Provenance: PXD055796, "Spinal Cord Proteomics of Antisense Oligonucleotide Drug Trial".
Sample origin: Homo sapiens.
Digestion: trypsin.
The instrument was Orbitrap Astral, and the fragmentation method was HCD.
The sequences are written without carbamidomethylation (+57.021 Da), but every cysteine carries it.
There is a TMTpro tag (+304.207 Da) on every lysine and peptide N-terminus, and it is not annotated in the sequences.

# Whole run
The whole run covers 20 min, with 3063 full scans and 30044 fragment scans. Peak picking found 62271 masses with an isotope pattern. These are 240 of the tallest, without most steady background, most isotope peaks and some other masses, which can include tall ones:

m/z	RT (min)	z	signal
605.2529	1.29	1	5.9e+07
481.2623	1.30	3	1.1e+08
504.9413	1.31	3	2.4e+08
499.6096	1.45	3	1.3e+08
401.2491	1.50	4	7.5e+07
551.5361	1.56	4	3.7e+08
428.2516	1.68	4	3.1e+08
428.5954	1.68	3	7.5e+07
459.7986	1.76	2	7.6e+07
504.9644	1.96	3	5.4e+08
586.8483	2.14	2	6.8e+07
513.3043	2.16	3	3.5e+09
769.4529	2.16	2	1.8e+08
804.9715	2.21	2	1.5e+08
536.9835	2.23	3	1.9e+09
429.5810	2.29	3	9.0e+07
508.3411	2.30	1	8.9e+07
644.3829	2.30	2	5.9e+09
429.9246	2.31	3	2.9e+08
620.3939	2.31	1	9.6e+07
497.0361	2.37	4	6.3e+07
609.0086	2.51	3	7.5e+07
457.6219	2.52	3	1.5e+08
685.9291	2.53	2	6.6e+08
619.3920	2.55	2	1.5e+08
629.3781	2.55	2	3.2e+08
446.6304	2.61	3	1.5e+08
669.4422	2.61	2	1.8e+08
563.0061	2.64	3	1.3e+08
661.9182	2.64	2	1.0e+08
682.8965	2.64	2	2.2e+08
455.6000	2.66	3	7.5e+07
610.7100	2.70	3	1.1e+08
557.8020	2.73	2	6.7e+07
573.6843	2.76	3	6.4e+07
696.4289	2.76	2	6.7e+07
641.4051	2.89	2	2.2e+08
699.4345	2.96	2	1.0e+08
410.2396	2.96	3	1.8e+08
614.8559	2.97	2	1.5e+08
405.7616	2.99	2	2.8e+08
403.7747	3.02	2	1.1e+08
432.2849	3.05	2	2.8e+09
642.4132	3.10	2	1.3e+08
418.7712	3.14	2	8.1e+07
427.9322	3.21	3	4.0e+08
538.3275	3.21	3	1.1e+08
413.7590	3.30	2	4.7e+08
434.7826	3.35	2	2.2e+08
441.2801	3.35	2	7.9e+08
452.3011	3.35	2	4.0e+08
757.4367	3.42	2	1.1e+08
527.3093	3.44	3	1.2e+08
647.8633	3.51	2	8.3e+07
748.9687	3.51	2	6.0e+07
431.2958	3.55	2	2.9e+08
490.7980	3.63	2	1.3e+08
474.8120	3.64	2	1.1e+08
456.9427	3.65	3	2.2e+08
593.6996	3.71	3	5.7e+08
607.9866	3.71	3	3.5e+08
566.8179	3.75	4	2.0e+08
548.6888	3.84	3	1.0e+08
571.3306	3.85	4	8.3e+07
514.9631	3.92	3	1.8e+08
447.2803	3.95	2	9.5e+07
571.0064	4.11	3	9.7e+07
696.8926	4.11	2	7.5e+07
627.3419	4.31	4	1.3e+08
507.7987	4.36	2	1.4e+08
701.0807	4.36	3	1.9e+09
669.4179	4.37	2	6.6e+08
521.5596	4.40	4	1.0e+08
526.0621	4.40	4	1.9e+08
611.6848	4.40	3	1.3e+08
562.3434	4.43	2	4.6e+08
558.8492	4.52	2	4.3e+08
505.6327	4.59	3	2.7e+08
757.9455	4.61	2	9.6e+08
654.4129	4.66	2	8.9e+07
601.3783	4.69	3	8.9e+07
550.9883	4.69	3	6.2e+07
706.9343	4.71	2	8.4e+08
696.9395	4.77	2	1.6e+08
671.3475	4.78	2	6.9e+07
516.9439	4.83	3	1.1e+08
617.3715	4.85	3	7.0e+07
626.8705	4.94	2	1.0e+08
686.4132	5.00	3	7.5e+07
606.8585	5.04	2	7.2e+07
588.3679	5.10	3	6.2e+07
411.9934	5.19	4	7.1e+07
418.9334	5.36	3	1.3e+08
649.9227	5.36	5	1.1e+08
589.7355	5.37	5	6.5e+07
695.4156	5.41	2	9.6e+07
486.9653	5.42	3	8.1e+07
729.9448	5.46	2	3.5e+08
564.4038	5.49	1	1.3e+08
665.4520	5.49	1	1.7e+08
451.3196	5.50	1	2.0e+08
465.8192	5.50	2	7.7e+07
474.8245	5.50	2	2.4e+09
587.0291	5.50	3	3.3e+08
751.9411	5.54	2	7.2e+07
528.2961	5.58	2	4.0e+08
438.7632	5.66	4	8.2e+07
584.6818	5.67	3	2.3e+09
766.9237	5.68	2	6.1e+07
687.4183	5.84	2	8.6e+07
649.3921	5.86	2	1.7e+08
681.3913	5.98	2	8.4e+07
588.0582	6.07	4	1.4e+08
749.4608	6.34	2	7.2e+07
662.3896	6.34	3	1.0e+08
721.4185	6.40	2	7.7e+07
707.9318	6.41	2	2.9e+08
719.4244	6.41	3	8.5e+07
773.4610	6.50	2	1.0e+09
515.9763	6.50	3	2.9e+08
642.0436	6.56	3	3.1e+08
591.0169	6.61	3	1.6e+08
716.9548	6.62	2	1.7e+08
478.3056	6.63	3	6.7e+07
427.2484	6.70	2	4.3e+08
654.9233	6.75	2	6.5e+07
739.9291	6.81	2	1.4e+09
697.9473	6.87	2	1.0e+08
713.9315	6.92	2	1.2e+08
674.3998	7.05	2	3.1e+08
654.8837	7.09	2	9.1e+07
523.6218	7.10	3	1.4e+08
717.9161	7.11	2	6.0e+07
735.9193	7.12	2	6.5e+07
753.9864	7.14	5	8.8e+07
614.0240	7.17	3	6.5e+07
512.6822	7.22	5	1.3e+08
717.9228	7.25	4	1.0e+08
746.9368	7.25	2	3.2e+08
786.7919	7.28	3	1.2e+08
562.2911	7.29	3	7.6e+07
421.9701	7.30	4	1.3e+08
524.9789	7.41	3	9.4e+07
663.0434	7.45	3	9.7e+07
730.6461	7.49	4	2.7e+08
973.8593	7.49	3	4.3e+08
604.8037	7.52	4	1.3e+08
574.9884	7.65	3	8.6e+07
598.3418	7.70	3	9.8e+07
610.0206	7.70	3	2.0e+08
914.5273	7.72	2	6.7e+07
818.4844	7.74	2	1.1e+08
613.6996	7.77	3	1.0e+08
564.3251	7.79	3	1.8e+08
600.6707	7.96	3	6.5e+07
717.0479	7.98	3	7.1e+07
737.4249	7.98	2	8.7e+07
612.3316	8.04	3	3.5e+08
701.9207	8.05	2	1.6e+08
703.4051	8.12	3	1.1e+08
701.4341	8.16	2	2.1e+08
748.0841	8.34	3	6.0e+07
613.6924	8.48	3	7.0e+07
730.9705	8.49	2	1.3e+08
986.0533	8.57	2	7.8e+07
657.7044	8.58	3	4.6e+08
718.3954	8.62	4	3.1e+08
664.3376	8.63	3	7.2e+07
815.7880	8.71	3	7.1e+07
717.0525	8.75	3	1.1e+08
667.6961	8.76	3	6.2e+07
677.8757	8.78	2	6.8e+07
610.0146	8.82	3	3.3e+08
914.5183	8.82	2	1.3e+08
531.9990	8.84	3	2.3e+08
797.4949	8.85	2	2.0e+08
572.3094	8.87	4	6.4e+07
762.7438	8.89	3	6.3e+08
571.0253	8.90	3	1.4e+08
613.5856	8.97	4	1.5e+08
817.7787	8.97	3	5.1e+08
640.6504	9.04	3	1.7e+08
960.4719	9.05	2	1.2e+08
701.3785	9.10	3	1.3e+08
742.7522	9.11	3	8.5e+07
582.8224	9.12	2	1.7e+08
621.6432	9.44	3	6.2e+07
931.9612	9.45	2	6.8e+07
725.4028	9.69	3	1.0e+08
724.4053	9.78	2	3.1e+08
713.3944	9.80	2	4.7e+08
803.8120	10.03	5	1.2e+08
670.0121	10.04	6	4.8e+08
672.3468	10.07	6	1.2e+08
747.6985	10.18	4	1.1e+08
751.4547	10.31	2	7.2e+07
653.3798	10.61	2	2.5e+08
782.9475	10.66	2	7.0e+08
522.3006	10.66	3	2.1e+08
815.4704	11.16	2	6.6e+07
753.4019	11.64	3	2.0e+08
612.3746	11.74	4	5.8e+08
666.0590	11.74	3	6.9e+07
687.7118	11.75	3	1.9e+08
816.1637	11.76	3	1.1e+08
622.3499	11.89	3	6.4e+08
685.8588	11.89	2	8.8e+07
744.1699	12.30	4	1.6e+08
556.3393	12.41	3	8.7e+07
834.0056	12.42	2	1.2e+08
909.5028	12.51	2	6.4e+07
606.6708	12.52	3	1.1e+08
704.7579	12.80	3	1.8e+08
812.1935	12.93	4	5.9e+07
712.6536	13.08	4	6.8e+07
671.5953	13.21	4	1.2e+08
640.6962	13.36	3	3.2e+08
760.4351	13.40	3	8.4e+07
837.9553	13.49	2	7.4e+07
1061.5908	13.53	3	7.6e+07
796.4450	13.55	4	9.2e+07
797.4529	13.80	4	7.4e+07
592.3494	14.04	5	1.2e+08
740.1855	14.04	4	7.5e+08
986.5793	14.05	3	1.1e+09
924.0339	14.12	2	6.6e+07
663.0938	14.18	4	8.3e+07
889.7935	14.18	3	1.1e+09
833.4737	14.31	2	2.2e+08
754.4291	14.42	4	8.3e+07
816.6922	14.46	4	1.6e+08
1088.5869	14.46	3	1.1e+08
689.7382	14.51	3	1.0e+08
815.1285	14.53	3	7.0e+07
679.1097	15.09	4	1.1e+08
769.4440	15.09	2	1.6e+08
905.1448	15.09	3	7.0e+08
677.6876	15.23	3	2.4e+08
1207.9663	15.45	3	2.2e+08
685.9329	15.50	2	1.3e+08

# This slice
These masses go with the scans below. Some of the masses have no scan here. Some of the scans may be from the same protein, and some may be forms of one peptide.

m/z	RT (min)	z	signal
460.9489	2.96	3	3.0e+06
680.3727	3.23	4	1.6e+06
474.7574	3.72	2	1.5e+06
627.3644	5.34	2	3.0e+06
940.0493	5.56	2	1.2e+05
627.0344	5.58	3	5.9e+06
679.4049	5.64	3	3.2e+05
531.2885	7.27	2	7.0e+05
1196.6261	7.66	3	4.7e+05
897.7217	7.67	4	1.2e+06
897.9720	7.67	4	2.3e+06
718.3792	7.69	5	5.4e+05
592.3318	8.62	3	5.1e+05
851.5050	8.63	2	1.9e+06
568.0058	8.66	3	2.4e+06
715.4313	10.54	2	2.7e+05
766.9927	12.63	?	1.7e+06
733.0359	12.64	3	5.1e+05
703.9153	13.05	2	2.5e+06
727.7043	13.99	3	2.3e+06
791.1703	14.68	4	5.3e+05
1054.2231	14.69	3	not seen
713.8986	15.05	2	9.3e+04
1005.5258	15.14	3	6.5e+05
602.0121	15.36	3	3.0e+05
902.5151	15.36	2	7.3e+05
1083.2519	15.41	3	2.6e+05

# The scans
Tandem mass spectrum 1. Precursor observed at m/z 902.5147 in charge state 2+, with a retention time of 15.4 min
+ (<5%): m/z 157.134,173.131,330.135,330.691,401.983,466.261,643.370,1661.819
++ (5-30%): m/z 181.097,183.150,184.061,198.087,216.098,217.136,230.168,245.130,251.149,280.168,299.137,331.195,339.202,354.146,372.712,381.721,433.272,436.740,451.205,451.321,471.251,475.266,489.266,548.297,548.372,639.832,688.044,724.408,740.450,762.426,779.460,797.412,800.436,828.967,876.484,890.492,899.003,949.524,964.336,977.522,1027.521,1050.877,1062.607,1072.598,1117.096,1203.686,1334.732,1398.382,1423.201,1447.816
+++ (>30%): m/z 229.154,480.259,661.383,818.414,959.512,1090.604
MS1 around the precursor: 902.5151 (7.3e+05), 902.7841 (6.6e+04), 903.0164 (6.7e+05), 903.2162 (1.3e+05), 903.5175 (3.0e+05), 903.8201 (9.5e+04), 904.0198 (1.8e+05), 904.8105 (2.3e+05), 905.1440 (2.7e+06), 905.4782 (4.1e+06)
Peak assignments: 229.154 [y2], 433.272 [b1], 548.297 [b2], 661.383 [b3], 762.426 [b4], 890.492 [b5], 977.522 [b6], 1090.604 [b7], 1203.686 [b8], 1334.732 [b9], 1447.816 [b10], 339.202 [y3-18], 643.370 [b3-18], 959.512 [b6-18], 1072.598 [b7-18], 949.524 [a6], 1062.607 [a7], 198.087 [int. QS-18], 216.098 [int. QS], 217.136 [int. IM-28], 245.130 [int. IM]
Proposed peptide: QDLTQSLIMIQPI
P(correct): 0.99
Close rivals: none
From: Protein transport protein Sec23A (SEC23A, Q15436) (or a close relative)

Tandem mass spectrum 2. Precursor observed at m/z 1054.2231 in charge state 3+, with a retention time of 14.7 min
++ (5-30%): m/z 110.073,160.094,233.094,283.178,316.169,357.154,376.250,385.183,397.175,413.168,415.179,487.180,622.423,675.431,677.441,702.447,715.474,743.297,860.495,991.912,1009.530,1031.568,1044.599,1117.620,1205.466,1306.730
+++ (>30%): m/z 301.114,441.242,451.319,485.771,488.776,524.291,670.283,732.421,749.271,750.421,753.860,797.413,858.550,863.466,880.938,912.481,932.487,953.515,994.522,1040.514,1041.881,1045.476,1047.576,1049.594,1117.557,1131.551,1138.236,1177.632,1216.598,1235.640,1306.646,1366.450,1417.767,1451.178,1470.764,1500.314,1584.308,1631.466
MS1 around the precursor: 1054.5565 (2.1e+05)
Peak assignments: 451.319 [y1], 912.481 [y6], 1009.530 [y7], 1470.764 [y11], 732.421 [b4], 863.466 [b5], 1047.576 [b7]
Proposed peptide: QEGLMIASSLLNEGYLQPAGDMSK
P(correct): 0.90
Close rivals: none
From: Pleckstrin (PLEK, P08567)

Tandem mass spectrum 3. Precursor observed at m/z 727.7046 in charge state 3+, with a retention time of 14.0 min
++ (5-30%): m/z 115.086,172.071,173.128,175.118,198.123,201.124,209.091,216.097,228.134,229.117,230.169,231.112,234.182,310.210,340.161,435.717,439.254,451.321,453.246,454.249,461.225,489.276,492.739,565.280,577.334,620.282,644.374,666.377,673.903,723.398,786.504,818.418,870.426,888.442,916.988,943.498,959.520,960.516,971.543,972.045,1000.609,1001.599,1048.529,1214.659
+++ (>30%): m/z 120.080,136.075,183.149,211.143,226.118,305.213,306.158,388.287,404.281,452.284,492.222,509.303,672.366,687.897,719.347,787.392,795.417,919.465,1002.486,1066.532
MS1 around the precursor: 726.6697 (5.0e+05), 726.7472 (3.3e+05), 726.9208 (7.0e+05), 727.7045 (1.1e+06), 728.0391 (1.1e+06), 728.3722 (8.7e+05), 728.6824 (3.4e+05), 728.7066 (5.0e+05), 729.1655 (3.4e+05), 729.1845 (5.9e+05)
Peak assignments: 175.118 [y1], 306.158 [y2], 492.222 [y4], 620.282 [y5], 719.347 [y6], 818.418 [y7], 919.465 [y8], 1066.532 [y9], 452.284 [b1], 509.303 [b2], 672.366 [b3], 787.392 [b4], 888.442 [b5], 1002.486 [b6], 1048.529 [y9-18], 870.426 [b5-18], 644.374 [a3], 173.128 [int. TV-28], 201.124 [int. TV], 216.097 [int. TN], 228.134 [int. NL], 120.080 [F immonium], 136.075 [Y immonium], 305.213 [tag ion]
Proposed peptide: FGYDTNLFTVVQGEMR
P(correct): 0.99
Close rivals: none
From: Centrosomal protein of 170 kDa (CEP170, Q5SW79)

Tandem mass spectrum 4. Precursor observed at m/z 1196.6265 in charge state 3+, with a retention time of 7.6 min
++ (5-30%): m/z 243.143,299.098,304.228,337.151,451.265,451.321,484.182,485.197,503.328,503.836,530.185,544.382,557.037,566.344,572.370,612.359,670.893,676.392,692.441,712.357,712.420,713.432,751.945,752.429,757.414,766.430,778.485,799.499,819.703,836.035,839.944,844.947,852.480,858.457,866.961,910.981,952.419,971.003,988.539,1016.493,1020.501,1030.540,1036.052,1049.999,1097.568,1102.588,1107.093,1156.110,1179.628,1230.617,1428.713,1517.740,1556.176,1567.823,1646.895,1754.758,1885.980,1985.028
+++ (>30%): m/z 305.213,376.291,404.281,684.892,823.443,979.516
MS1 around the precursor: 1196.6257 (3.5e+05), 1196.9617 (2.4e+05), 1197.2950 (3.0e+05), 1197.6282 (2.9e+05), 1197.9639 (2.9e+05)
Peak assignments: 451.321 [y1], 566.344 [y2], 988.539 [y5], 1102.588 [y6], 1517.740 [y10], 503.836 [b4^2], 684.892 [b7^2], 766.430 [b8^2], 823.443 [b9^2], 866.961 [b10^2], 979.516 [b12^2], 1036.052 [b13^2], 1020.501 [y15-17^2], 676.392 [b7-17^2], 757.414 [b8-18^2], 858.457 [b10-17^2], 971.003 [b12-17^2], 305.213 [tag ion]
Proposed peptide: AKPTCTTYNSPQLSAQENFQFDK
P(correct): 0.99
Close rivals: none
From: MTOR-associated protein MEAK7 (MEAK7, Q6P9B6)

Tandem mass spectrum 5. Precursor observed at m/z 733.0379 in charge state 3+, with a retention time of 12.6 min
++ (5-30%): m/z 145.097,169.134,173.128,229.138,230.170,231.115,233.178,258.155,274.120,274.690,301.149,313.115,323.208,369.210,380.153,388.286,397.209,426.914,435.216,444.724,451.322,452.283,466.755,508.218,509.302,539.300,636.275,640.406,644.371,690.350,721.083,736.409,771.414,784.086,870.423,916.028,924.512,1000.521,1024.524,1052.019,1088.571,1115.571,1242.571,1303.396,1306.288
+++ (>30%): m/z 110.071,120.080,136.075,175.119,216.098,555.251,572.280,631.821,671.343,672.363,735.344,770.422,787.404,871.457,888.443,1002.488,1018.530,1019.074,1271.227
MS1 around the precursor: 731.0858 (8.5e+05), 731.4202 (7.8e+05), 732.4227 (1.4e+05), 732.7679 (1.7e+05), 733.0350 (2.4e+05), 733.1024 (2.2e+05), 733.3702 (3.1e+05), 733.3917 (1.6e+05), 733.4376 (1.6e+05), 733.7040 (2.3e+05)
Compared with scan 3, this peptide measures about 16.00 Da heavier. Shared peaks include scan 3's b1, b2, b3, b4, b5, b6 and y1. Shifted by that mass: scan 3's y4 to 508.218, y5 to 636.275, y6 to 735.344.
Peak assignments: 175.119 [y1], 508.218 [y4], 636.275 [y5], 735.344 [y6], 452.283 [b1], 509.302 [b2], 672.363 [b3], 787.404 [b4], 888.443 [b5], 1002.488 [b6], 1115.571 [b7], 258.155 [y2-64], 572.280 [y5-64], 671.343 [y6-64], 871.457 [y8-64], 1018.530 [y9-64], 870.423 [b5-18], 644.371 [a3], 120.080 [F immonium], 136.075 [Y immonium]
Proposed peptide: FGYDTNLFTVVQGEM(ox)R
P(correct): 0.99
Close rivals: none
From: Centrosomal protein of 170 kDa (CEP170, Q5SW79)

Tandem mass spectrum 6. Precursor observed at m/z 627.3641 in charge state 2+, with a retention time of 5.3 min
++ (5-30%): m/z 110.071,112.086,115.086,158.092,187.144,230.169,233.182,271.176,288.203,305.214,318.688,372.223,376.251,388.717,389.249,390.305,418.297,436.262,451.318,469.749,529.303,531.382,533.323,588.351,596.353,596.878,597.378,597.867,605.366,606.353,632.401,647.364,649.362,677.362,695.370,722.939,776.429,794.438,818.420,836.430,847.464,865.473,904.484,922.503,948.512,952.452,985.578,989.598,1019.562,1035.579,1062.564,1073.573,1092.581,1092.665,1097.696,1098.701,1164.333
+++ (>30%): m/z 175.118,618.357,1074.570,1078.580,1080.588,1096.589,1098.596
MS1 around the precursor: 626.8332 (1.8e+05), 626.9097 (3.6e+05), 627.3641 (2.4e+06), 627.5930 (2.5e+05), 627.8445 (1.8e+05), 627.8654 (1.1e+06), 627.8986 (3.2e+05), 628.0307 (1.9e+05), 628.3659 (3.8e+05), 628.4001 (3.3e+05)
Peak assignments: 175.118 [y1], 288.203 [y2], 376.251 [b1], 695.370 [b4], 794.438 [b5], 158.092 [y1-17], 271.176 [y2-17], 677.362 [b4-18], 776.429 [b5-18], 948.512 [b7-18], 618.357 [prec-18^2], 112.086 [R-17 immonium], 305.214 [tag ion]
Proposed peptide: AM(ox)ATVTALR
P(correct): 0.75
Close rivals: AM(ox)ATVATLR (confidence 0.25)
From: Fructose-bisphosphate aldolase A (ALDOA, P04075) (or a close relative), if the peptide is right

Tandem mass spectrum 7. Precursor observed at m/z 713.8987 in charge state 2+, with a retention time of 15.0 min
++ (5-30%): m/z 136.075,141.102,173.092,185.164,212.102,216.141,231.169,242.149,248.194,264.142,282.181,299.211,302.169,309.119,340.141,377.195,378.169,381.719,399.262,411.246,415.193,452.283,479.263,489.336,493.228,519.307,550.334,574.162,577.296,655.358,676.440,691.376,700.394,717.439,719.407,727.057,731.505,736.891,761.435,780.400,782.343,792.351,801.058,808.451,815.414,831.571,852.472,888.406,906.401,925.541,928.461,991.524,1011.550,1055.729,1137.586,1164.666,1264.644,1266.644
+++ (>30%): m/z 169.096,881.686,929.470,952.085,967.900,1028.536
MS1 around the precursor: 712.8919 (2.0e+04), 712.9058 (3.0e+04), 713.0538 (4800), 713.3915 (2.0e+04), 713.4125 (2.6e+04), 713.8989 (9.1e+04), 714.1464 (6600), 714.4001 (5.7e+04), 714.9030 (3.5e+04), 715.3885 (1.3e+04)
Peak assignments: 231.169 [y2], 399.262 [y4], 452.283 [b1], 700.394 [b3], 815.414 [b4], 929.470 [b5], 1028.536 [b6]
Proposed peptide: FFTDNVPALV
P(correct): 0.99
Close rivals: none
From: MMS19 nucleotide excision repair protein homolog (MMS19, Q96T76)

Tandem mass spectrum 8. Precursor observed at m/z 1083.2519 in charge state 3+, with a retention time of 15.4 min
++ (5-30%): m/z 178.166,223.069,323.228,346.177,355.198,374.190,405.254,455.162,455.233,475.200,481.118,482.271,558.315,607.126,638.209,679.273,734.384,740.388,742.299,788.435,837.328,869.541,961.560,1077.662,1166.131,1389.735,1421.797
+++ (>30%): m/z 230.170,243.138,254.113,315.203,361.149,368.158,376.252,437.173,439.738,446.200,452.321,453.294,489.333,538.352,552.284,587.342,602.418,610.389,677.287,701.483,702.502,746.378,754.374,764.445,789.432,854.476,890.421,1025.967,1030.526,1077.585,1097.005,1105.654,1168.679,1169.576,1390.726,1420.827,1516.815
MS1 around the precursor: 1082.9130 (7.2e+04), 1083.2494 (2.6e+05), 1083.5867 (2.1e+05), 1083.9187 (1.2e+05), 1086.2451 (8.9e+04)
Peak assignments: 538.352 [y2], 869.541 [y5], 1168.679 [y8], 376.252 [b1], 489.333 [b2], 602.418 [b3], 701.483 [b4], 1105.654 [b8], 1077.662 [a8], 1077.585 [prec-17^3], 346.177 [int. PTF]
Proposed peptide: ALIVFGAEVDTPNDFGETPTFLASK
P(correct): 0.90
Close rivals: none
From: 85/88 kDa calcium-independent phospholipase A2 (PLA2G6, O60733)

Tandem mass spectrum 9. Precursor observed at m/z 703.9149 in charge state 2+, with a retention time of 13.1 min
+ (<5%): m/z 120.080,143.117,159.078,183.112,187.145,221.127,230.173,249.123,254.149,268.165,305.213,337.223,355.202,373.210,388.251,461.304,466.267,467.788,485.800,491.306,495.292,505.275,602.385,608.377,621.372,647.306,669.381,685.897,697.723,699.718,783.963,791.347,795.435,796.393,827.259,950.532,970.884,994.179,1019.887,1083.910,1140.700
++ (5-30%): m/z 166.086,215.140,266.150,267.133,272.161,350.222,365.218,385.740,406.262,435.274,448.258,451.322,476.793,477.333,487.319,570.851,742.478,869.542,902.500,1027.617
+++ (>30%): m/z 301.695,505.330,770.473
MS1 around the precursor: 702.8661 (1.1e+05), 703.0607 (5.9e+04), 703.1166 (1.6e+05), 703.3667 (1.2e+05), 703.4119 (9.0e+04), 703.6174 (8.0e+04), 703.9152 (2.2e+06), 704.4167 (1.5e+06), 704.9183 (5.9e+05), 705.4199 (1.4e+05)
Peak assignments: 166.086 [y1], 267.133 [y2], 902.500 [y9], 406.262 [b1], 505.330 [b2], 602.385 [b3], 770.473 [b5], 869.542 [b6], 1027.617 [b8], 1140.700 [b9], 249.123 [y2-18], 487.319 [b2-18], 477.333 [a2], 742.478 [a5], 159.078 [int. TG], 187.145 [int. IT-28], 215.140 [int. IT], 254.149 [int. AVT-18], 266.150 [int. PPA], 268.165 [int. PAV], 272.161 [int. AVT], 365.218 [int. VPPA], 373.210 [int. TGIT], 466.267 [int. PPAVT], 120.080 [F immonium], 305.213 [tag ion]
Proposed peptide: TVPPAVTGITF
P(correct): 0.99
Close rivals: none
From: Fructose-bisphosphate aldolase A (ALDOA, P04075)

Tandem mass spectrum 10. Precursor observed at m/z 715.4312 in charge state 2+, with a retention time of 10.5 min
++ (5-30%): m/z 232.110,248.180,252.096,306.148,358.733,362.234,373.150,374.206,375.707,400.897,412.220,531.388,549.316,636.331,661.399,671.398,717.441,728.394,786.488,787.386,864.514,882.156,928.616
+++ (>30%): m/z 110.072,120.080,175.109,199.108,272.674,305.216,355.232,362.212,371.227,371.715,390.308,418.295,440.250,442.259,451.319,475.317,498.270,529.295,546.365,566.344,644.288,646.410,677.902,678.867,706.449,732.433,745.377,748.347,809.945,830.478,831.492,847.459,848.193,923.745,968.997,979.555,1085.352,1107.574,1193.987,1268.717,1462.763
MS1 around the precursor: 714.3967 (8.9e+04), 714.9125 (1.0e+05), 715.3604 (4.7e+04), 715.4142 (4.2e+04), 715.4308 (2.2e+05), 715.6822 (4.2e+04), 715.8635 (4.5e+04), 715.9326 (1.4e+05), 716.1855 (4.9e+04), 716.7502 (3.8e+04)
Peak assignments: 451.319 [y1], 566.344 [y2], 418.295 [b1], 531.388 [b2], 646.410 [b3], 717.441 [b4], 864.514 [b5], 979.555 [b6], 549.316 [y2-17], 498.270 [y6-17^2], 390.308 [a1], 120.080 [F immonium], 305.216 [tag ion]
Proposed peptide: ILDAFDK
P(correct): 0.98
Close rivals: none
From: Prosaposin (PSAP, P07602)

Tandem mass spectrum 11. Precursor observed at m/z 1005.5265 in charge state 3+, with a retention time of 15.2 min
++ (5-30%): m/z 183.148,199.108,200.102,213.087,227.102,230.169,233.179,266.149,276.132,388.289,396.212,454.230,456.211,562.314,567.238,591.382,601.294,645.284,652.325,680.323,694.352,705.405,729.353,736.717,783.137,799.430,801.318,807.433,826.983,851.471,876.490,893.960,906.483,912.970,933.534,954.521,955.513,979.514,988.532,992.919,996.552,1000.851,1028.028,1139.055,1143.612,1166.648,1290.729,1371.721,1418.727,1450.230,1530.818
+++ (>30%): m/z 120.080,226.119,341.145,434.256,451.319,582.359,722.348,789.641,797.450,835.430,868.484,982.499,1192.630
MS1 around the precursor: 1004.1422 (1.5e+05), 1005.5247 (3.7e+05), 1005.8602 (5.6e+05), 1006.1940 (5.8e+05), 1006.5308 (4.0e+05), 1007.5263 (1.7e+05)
Peak assignments: 451.319 [y1], 582.359 [y2], 797.450 [y4], 868.484 [y5], 996.552 [y6], 1143.612 [y7], 1371.721 [y9], 434.256 [b1], 562.314 [b2], 722.348 [b3], 835.430 [b4], 982.499 [b5], 1192.630 [b7], 1418.727 [b9], 979.514 [y6-17], 694.352 [a3], 807.433 [a4], 199.108 [int. PE-28], 200.102 [int. QA], 226.119 [int. PQ], 227.102 [int. PE], 276.132 [int. FQ], 341.145 [int. PQD], 454.230 [int. PQDL], 567.238 [int. PEPQD], 601.294 [int. PQDLF], 680.323 [int. PEPQDL], 729.353 [int. PQDLFQ], 120.080 [F immonium]
Proposed peptide: EQCLFPLPEPQDLFQASQMK
P(correct): 0.99
Close rivals: none
From: Formin-2 (FMN2, Q9NZ56)

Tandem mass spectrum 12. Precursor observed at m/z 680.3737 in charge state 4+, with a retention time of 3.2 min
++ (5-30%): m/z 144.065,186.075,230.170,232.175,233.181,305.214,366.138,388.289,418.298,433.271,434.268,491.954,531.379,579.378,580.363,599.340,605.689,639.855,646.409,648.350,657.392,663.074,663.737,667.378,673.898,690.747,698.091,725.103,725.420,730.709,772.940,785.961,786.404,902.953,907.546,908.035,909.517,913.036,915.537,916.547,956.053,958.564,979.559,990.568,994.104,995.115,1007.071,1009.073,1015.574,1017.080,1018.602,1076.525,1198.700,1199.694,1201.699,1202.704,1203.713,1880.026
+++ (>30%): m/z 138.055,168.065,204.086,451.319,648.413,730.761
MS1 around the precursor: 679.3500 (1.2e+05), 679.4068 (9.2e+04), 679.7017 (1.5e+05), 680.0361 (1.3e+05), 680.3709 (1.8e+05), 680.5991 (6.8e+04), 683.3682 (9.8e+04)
Peak assignments: 451.319 [y1], 580.363 [y2], 418.298 [b1], 531.379 [b2], 646.409 [b3], 138.055 [HexNAc fragment oxonium], 144.065 [HexNAc fragment oxonium], 168.065 [HexNAc-2H2O oxonium], 186.075 [HexNAc-H2O oxonium], 204.086 [HexNAc oxonium], 366.138 [HexHexNAc oxonium], 663.074 [Y0^3], 730.761 [Y1^3], 994.104 [Y0^2], 305.214 [tag ion]
Proposed peptide: LIDNN(HexNAc2Hex2)KTEK with an M+1 precursor
P(correct): 0.90
Close rivals: none
From: Prosaposin (PSAP, P07602)

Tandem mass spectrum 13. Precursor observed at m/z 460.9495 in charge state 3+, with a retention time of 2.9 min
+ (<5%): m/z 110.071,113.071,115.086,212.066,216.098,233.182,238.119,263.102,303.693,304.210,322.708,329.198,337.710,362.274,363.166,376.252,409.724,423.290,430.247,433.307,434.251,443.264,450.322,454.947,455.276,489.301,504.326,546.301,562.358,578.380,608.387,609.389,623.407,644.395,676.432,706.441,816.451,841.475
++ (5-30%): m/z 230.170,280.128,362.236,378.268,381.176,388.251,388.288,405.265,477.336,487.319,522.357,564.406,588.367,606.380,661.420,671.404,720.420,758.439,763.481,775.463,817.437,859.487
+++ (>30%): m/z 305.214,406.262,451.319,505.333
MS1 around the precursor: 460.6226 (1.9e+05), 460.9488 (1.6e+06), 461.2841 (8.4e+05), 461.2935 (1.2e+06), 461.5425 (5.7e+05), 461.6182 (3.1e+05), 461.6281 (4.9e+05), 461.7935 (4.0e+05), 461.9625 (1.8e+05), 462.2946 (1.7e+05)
Peak assignments: no assignments
Proposed peptide: no confident match

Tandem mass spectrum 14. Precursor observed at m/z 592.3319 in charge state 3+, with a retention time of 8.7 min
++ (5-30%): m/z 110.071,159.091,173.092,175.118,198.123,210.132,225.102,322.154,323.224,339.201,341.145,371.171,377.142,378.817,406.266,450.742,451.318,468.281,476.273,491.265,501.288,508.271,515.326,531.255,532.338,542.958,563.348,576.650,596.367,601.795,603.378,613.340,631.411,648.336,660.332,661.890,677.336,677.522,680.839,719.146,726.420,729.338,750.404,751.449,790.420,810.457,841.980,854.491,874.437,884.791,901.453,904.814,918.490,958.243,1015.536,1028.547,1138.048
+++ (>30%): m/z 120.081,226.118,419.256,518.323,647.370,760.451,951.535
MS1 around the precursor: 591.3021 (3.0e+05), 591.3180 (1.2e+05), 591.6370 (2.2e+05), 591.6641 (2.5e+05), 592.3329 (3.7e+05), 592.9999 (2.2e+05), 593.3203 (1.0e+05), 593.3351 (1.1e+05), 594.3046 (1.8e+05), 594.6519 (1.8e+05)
Peak assignments: 175.118 [y1], 322.154 [y2], 677.336 [y5], 790.420 [y6], 918.490 [y7], 1015.536 [y8], 508.271 [y8^2], 419.256 [b1], 518.323 [b2], 647.370 [b3], 760.451 [b4], 613.340 [y5-64], 726.420 [y6-64], 901.453 [y7-17], 951.535 [y8-64], 476.273 [y8-64^2], 339.201 [int. IPQ]
Proposed peptide: NVEIPQLNQLM(ox)R
P(correct): 0.99
Close rivals: none
From: MMS19 nucleotide excision repair protein homolog (MMS19, Q96T76)

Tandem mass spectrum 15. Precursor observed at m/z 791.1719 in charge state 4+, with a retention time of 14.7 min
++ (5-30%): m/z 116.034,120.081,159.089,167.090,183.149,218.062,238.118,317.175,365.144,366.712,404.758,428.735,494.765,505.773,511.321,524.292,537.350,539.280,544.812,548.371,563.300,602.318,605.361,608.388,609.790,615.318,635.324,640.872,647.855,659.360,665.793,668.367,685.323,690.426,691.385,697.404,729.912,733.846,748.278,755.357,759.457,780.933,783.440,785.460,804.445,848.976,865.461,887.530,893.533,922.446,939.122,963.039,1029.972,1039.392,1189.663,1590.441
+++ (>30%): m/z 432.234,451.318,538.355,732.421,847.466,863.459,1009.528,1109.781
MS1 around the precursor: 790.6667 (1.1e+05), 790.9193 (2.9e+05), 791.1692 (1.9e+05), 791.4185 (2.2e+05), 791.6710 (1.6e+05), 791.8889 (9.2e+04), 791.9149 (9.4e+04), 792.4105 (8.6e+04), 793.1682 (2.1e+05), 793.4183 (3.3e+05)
Peak assignments: 451.318 [y1], 538.355 [y2], 1009.528 [y7], 732.421 [b4], 863.459 [b5]
Proposed peptide: QEGLMIASSLLNEGYLQPAGDMSK with an M+1 precursor
P(correct): 0.60
Close rivals: something unlisted (confidence 0.40)
From: Pleckstrin (PLEK, P08567), if the peptide is right

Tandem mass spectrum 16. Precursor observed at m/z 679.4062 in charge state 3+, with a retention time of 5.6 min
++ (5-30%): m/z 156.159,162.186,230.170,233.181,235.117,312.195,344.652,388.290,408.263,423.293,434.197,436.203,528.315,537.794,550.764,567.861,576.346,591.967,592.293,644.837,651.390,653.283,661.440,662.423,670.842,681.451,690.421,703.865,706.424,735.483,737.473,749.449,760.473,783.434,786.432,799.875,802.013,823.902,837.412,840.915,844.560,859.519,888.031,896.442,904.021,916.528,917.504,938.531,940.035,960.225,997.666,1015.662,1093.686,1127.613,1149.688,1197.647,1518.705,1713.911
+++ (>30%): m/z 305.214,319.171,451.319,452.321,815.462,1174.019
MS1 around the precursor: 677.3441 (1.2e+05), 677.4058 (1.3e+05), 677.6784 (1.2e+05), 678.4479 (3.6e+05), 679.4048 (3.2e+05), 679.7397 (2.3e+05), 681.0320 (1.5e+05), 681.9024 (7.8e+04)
Peak assignments: 319.171 [y3], 434.197 [y4], 1127.613 [y10], 567.861 [b5^2], 737.473 [b8^2], 802.013 [b9^2], 859.519 [b10^2], 888.031 [b11^2], 305.214 [tag ion]
Proposed peptide: ATKPQILLEDGSR
P(correct): 0.90
Close rivals: none
From: HEAT repeat-containing protein 5A (HEATR5A, Q86XA9)

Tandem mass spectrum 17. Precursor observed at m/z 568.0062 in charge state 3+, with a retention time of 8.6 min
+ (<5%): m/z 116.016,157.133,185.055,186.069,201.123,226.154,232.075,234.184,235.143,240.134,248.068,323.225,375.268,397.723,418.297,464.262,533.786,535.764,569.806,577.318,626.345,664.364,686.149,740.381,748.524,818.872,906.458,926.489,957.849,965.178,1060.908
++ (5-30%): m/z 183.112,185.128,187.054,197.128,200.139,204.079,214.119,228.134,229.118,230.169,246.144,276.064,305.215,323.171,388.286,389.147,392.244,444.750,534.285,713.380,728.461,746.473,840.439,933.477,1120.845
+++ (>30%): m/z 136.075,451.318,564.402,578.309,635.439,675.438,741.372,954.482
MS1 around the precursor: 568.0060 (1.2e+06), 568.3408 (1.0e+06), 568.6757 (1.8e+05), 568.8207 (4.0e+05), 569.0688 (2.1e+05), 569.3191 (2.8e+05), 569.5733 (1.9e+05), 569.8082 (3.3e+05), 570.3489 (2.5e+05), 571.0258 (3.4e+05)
Peak assignments: 451.318 [y1], 564.402 [y2], 635.439 [y3], 748.524 [y4], 392.244 [b1], 578.309 [b3], 741.372 [b4], 840.439 [b5], 954.482 [b6], 713.380 [a4], 926.489 [a6], 157.133 [int. LA-28], 185.128 [int. LA], 200.139 [int. NL-28], 214.119 [int. VN], 228.134 [int. NL], 136.075 [Y immonium], 305.215 [tag ion]
Proposed peptide: SADYVNLALK
P(correct): 0.99
Close rivals: none
From: Neurexin-3 (NRXN3, Q9Y4C0) (or a close relative)

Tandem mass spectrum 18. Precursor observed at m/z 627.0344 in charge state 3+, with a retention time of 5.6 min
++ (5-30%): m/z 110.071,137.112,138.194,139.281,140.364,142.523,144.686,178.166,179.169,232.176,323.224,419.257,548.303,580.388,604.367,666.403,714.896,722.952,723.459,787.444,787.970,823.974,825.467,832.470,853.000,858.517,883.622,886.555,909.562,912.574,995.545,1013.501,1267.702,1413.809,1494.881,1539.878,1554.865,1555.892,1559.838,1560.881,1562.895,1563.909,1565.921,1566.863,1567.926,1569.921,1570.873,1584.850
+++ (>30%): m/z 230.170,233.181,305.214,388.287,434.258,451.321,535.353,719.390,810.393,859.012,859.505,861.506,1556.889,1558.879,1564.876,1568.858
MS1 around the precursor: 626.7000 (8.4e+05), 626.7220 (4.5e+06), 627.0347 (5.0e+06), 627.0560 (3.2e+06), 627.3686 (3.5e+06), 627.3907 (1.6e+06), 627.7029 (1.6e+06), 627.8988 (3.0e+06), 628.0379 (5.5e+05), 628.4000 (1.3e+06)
Peak assignments: 451.321 [y1], 883.622 [y2], 535.353 [y3^2], 666.403 [y5^2], 419.257 [b1], 548.303 [b2], 810.393 [b4], 714.896 [b6^2], 305.214 [tag ion]
Proposed peptide: NEFDWKK
P(correct): 0.99
Close rivals: none
From: Epoxide hydrolase 1 (EPHX1, P07099)

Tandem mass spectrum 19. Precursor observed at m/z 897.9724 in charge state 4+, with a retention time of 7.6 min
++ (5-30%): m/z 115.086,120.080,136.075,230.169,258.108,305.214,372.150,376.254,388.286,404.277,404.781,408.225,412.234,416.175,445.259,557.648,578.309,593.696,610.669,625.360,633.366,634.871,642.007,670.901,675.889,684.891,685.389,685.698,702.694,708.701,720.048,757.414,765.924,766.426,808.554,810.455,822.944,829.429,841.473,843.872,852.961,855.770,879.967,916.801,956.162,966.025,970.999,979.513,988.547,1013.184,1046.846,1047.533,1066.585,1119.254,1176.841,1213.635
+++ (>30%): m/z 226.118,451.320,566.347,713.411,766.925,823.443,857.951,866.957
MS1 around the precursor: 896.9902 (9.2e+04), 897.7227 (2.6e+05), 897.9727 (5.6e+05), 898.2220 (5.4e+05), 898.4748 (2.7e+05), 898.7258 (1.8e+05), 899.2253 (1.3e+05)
Peak assignments: 451.320 [y1], 566.347 [y2], 713.411 [y3], 841.473 [y4], 988.547 [y5], 879.967 [y12^2], 376.254 [b1], 808.554 [b2], 404.781 [b2^2], 684.891 [b7^2], 766.426 [b8^2], 823.443 [b9^2], 866.957 [b10^2], 979.513 [b12^2], 412.234 [y4-18^2], 1213.635 [y7-18], 625.360 [b6-18^2], 675.889 [b7-18^2], 757.414 [b8-18^2], 857.951 [b10-18^2], 970.999 [b12-17^2], 226.118 [int. PQ], 258.108 [int. QE], 372.150 [int. QEN], 416.175 [int. SAQE], 120.080 [F immonium], 136.075 [Y immonium], 305.214 [tag ion], 685.389 [b7^2 iso1], 766.925 [b8^2 iso1]
Proposed peptide: AKPTCTTYNSPQLSAQENFQFDK with an M+1 precursor
P(correct): 0.98
Close rivals: none
From: MTOR-associated protein MEAK7 (MEAK7, Q6P9B6)

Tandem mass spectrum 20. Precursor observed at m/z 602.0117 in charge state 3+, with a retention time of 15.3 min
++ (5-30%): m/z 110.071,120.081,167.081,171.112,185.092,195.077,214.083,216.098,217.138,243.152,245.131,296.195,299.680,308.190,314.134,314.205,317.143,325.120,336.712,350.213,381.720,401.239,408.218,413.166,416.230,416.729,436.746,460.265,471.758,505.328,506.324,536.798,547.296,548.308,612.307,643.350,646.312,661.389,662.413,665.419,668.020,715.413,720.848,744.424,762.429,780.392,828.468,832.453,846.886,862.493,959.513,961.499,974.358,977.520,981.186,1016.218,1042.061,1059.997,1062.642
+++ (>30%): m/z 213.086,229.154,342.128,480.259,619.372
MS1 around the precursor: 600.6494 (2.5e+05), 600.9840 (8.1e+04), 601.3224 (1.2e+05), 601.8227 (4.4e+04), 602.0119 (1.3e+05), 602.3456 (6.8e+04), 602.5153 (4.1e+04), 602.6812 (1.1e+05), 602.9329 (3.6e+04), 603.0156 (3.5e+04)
The same neutral mass as scan 1, at another charge and at about the same time. Recurring here: scan 1's b2, b3, b4, b6 and y2.
Peak assignments: 229.154 [y2], 548.308 [b2], 661.389 [b3], 762.429 [b4], 977.520 [b6], 744.424 [b4-18], 959.513 [b6-18]
Proposed peptide: QDLTQSLIMIQPI
P(correct): 0.75
Close rivals: something unlisted (confidence 0.25)
From: Protein transport protein Sec23A (SEC23A, Q15436) (or a close relative), if the peptide is right

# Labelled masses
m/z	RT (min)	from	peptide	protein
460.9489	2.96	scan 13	unassigned	-
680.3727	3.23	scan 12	LIDNN(HexNAc2Hex2)KTEK with an M+1 precursor	PSAP
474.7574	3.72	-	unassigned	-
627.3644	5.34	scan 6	AM(ox)ATVTALR (uncertain)	ALDOA (or a close relative), if the peptide is right
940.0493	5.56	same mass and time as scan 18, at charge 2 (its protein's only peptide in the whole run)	NEFDWKK	EPHX1 (rests on one peptide)
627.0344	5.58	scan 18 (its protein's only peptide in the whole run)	NEFDWKK	EPHX1 (rests on one peptide)
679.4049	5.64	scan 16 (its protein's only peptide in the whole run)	ATKPQILLEDGSR	HEATR5A (rests on one peptide)
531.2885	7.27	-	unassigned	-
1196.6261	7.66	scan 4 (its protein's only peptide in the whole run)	AKPTCTTYNSPQLSAQENFQFDK	MEAK7 (rests on one peptide)
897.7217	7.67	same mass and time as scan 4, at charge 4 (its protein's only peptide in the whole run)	AKPTCTTYNSPQLSAQENFQFDK	MEAK7 (rests on one peptide)
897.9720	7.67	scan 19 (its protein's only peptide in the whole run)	AKPTCTTYNSPQLSAQENFQFDK with an M+1 precursor	MEAK7 (rests on one peptide)
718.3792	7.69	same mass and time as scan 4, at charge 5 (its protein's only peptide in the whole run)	AKPTCTTYNSPQLSAQENFQFDK	MEAK7 (rests on one peptide)
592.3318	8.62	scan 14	NVEIPQLNQLM(ox)R	MMS19
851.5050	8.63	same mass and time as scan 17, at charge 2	SADYVNLALK	NRXN3 (or a close relative)
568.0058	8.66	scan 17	SADYVNLALK	NRXN3 (or a close relative)
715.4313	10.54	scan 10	ILDAFDK	PSAP
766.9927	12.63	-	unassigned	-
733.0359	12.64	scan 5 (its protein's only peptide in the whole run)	FGYDTNLFTVVQGEM(ox)R	CEP170 (rests on one peptide)
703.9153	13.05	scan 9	TVPPAVTGITF	ALDOA
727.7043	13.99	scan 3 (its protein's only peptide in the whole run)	FGYDTNLFTVVQGEMR	CEP170 (rests on one peptide)
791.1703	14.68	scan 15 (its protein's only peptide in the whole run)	QEGLMIASSLLNEGYLQPAGDMSK with an M+1 precursor (uncertain)	PLEK, if the peptide is right (rests on one peptide)
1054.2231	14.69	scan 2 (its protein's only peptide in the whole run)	QEGLMIASSLLNEGYLQPAGDMSK	PLEK (rests on one peptide)
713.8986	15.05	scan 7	FFTDNVPALV	MMS19
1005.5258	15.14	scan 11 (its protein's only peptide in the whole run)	EQCLFPLPEPQDLFQASQMK	FMN2 (rests on one peptide)
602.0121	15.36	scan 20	QDLTQSLIMIQPI (uncertain)	SEC23A (or a close relative), if the peptide is right
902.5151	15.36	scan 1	QDLTQSLIMIQPI	SEC23A (or a close relative)
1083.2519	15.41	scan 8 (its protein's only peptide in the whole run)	ALIVFGAEVDTPNDFGETPTFLASK	PLA2G6 (rests on one peptide)

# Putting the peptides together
- Scans 7 and 14: 2 peptides of MMS19 nucleotide excision repair protein homolog (MMS19, Q96T76). These scans cover residues 728-739 and 868-877 of its 1030 residues.
- Scans 10 and 12: 2 peptides of Prosaposin (PSAP, P07602). These scans cover residues 328-336 and 338-344 of its 524 residues.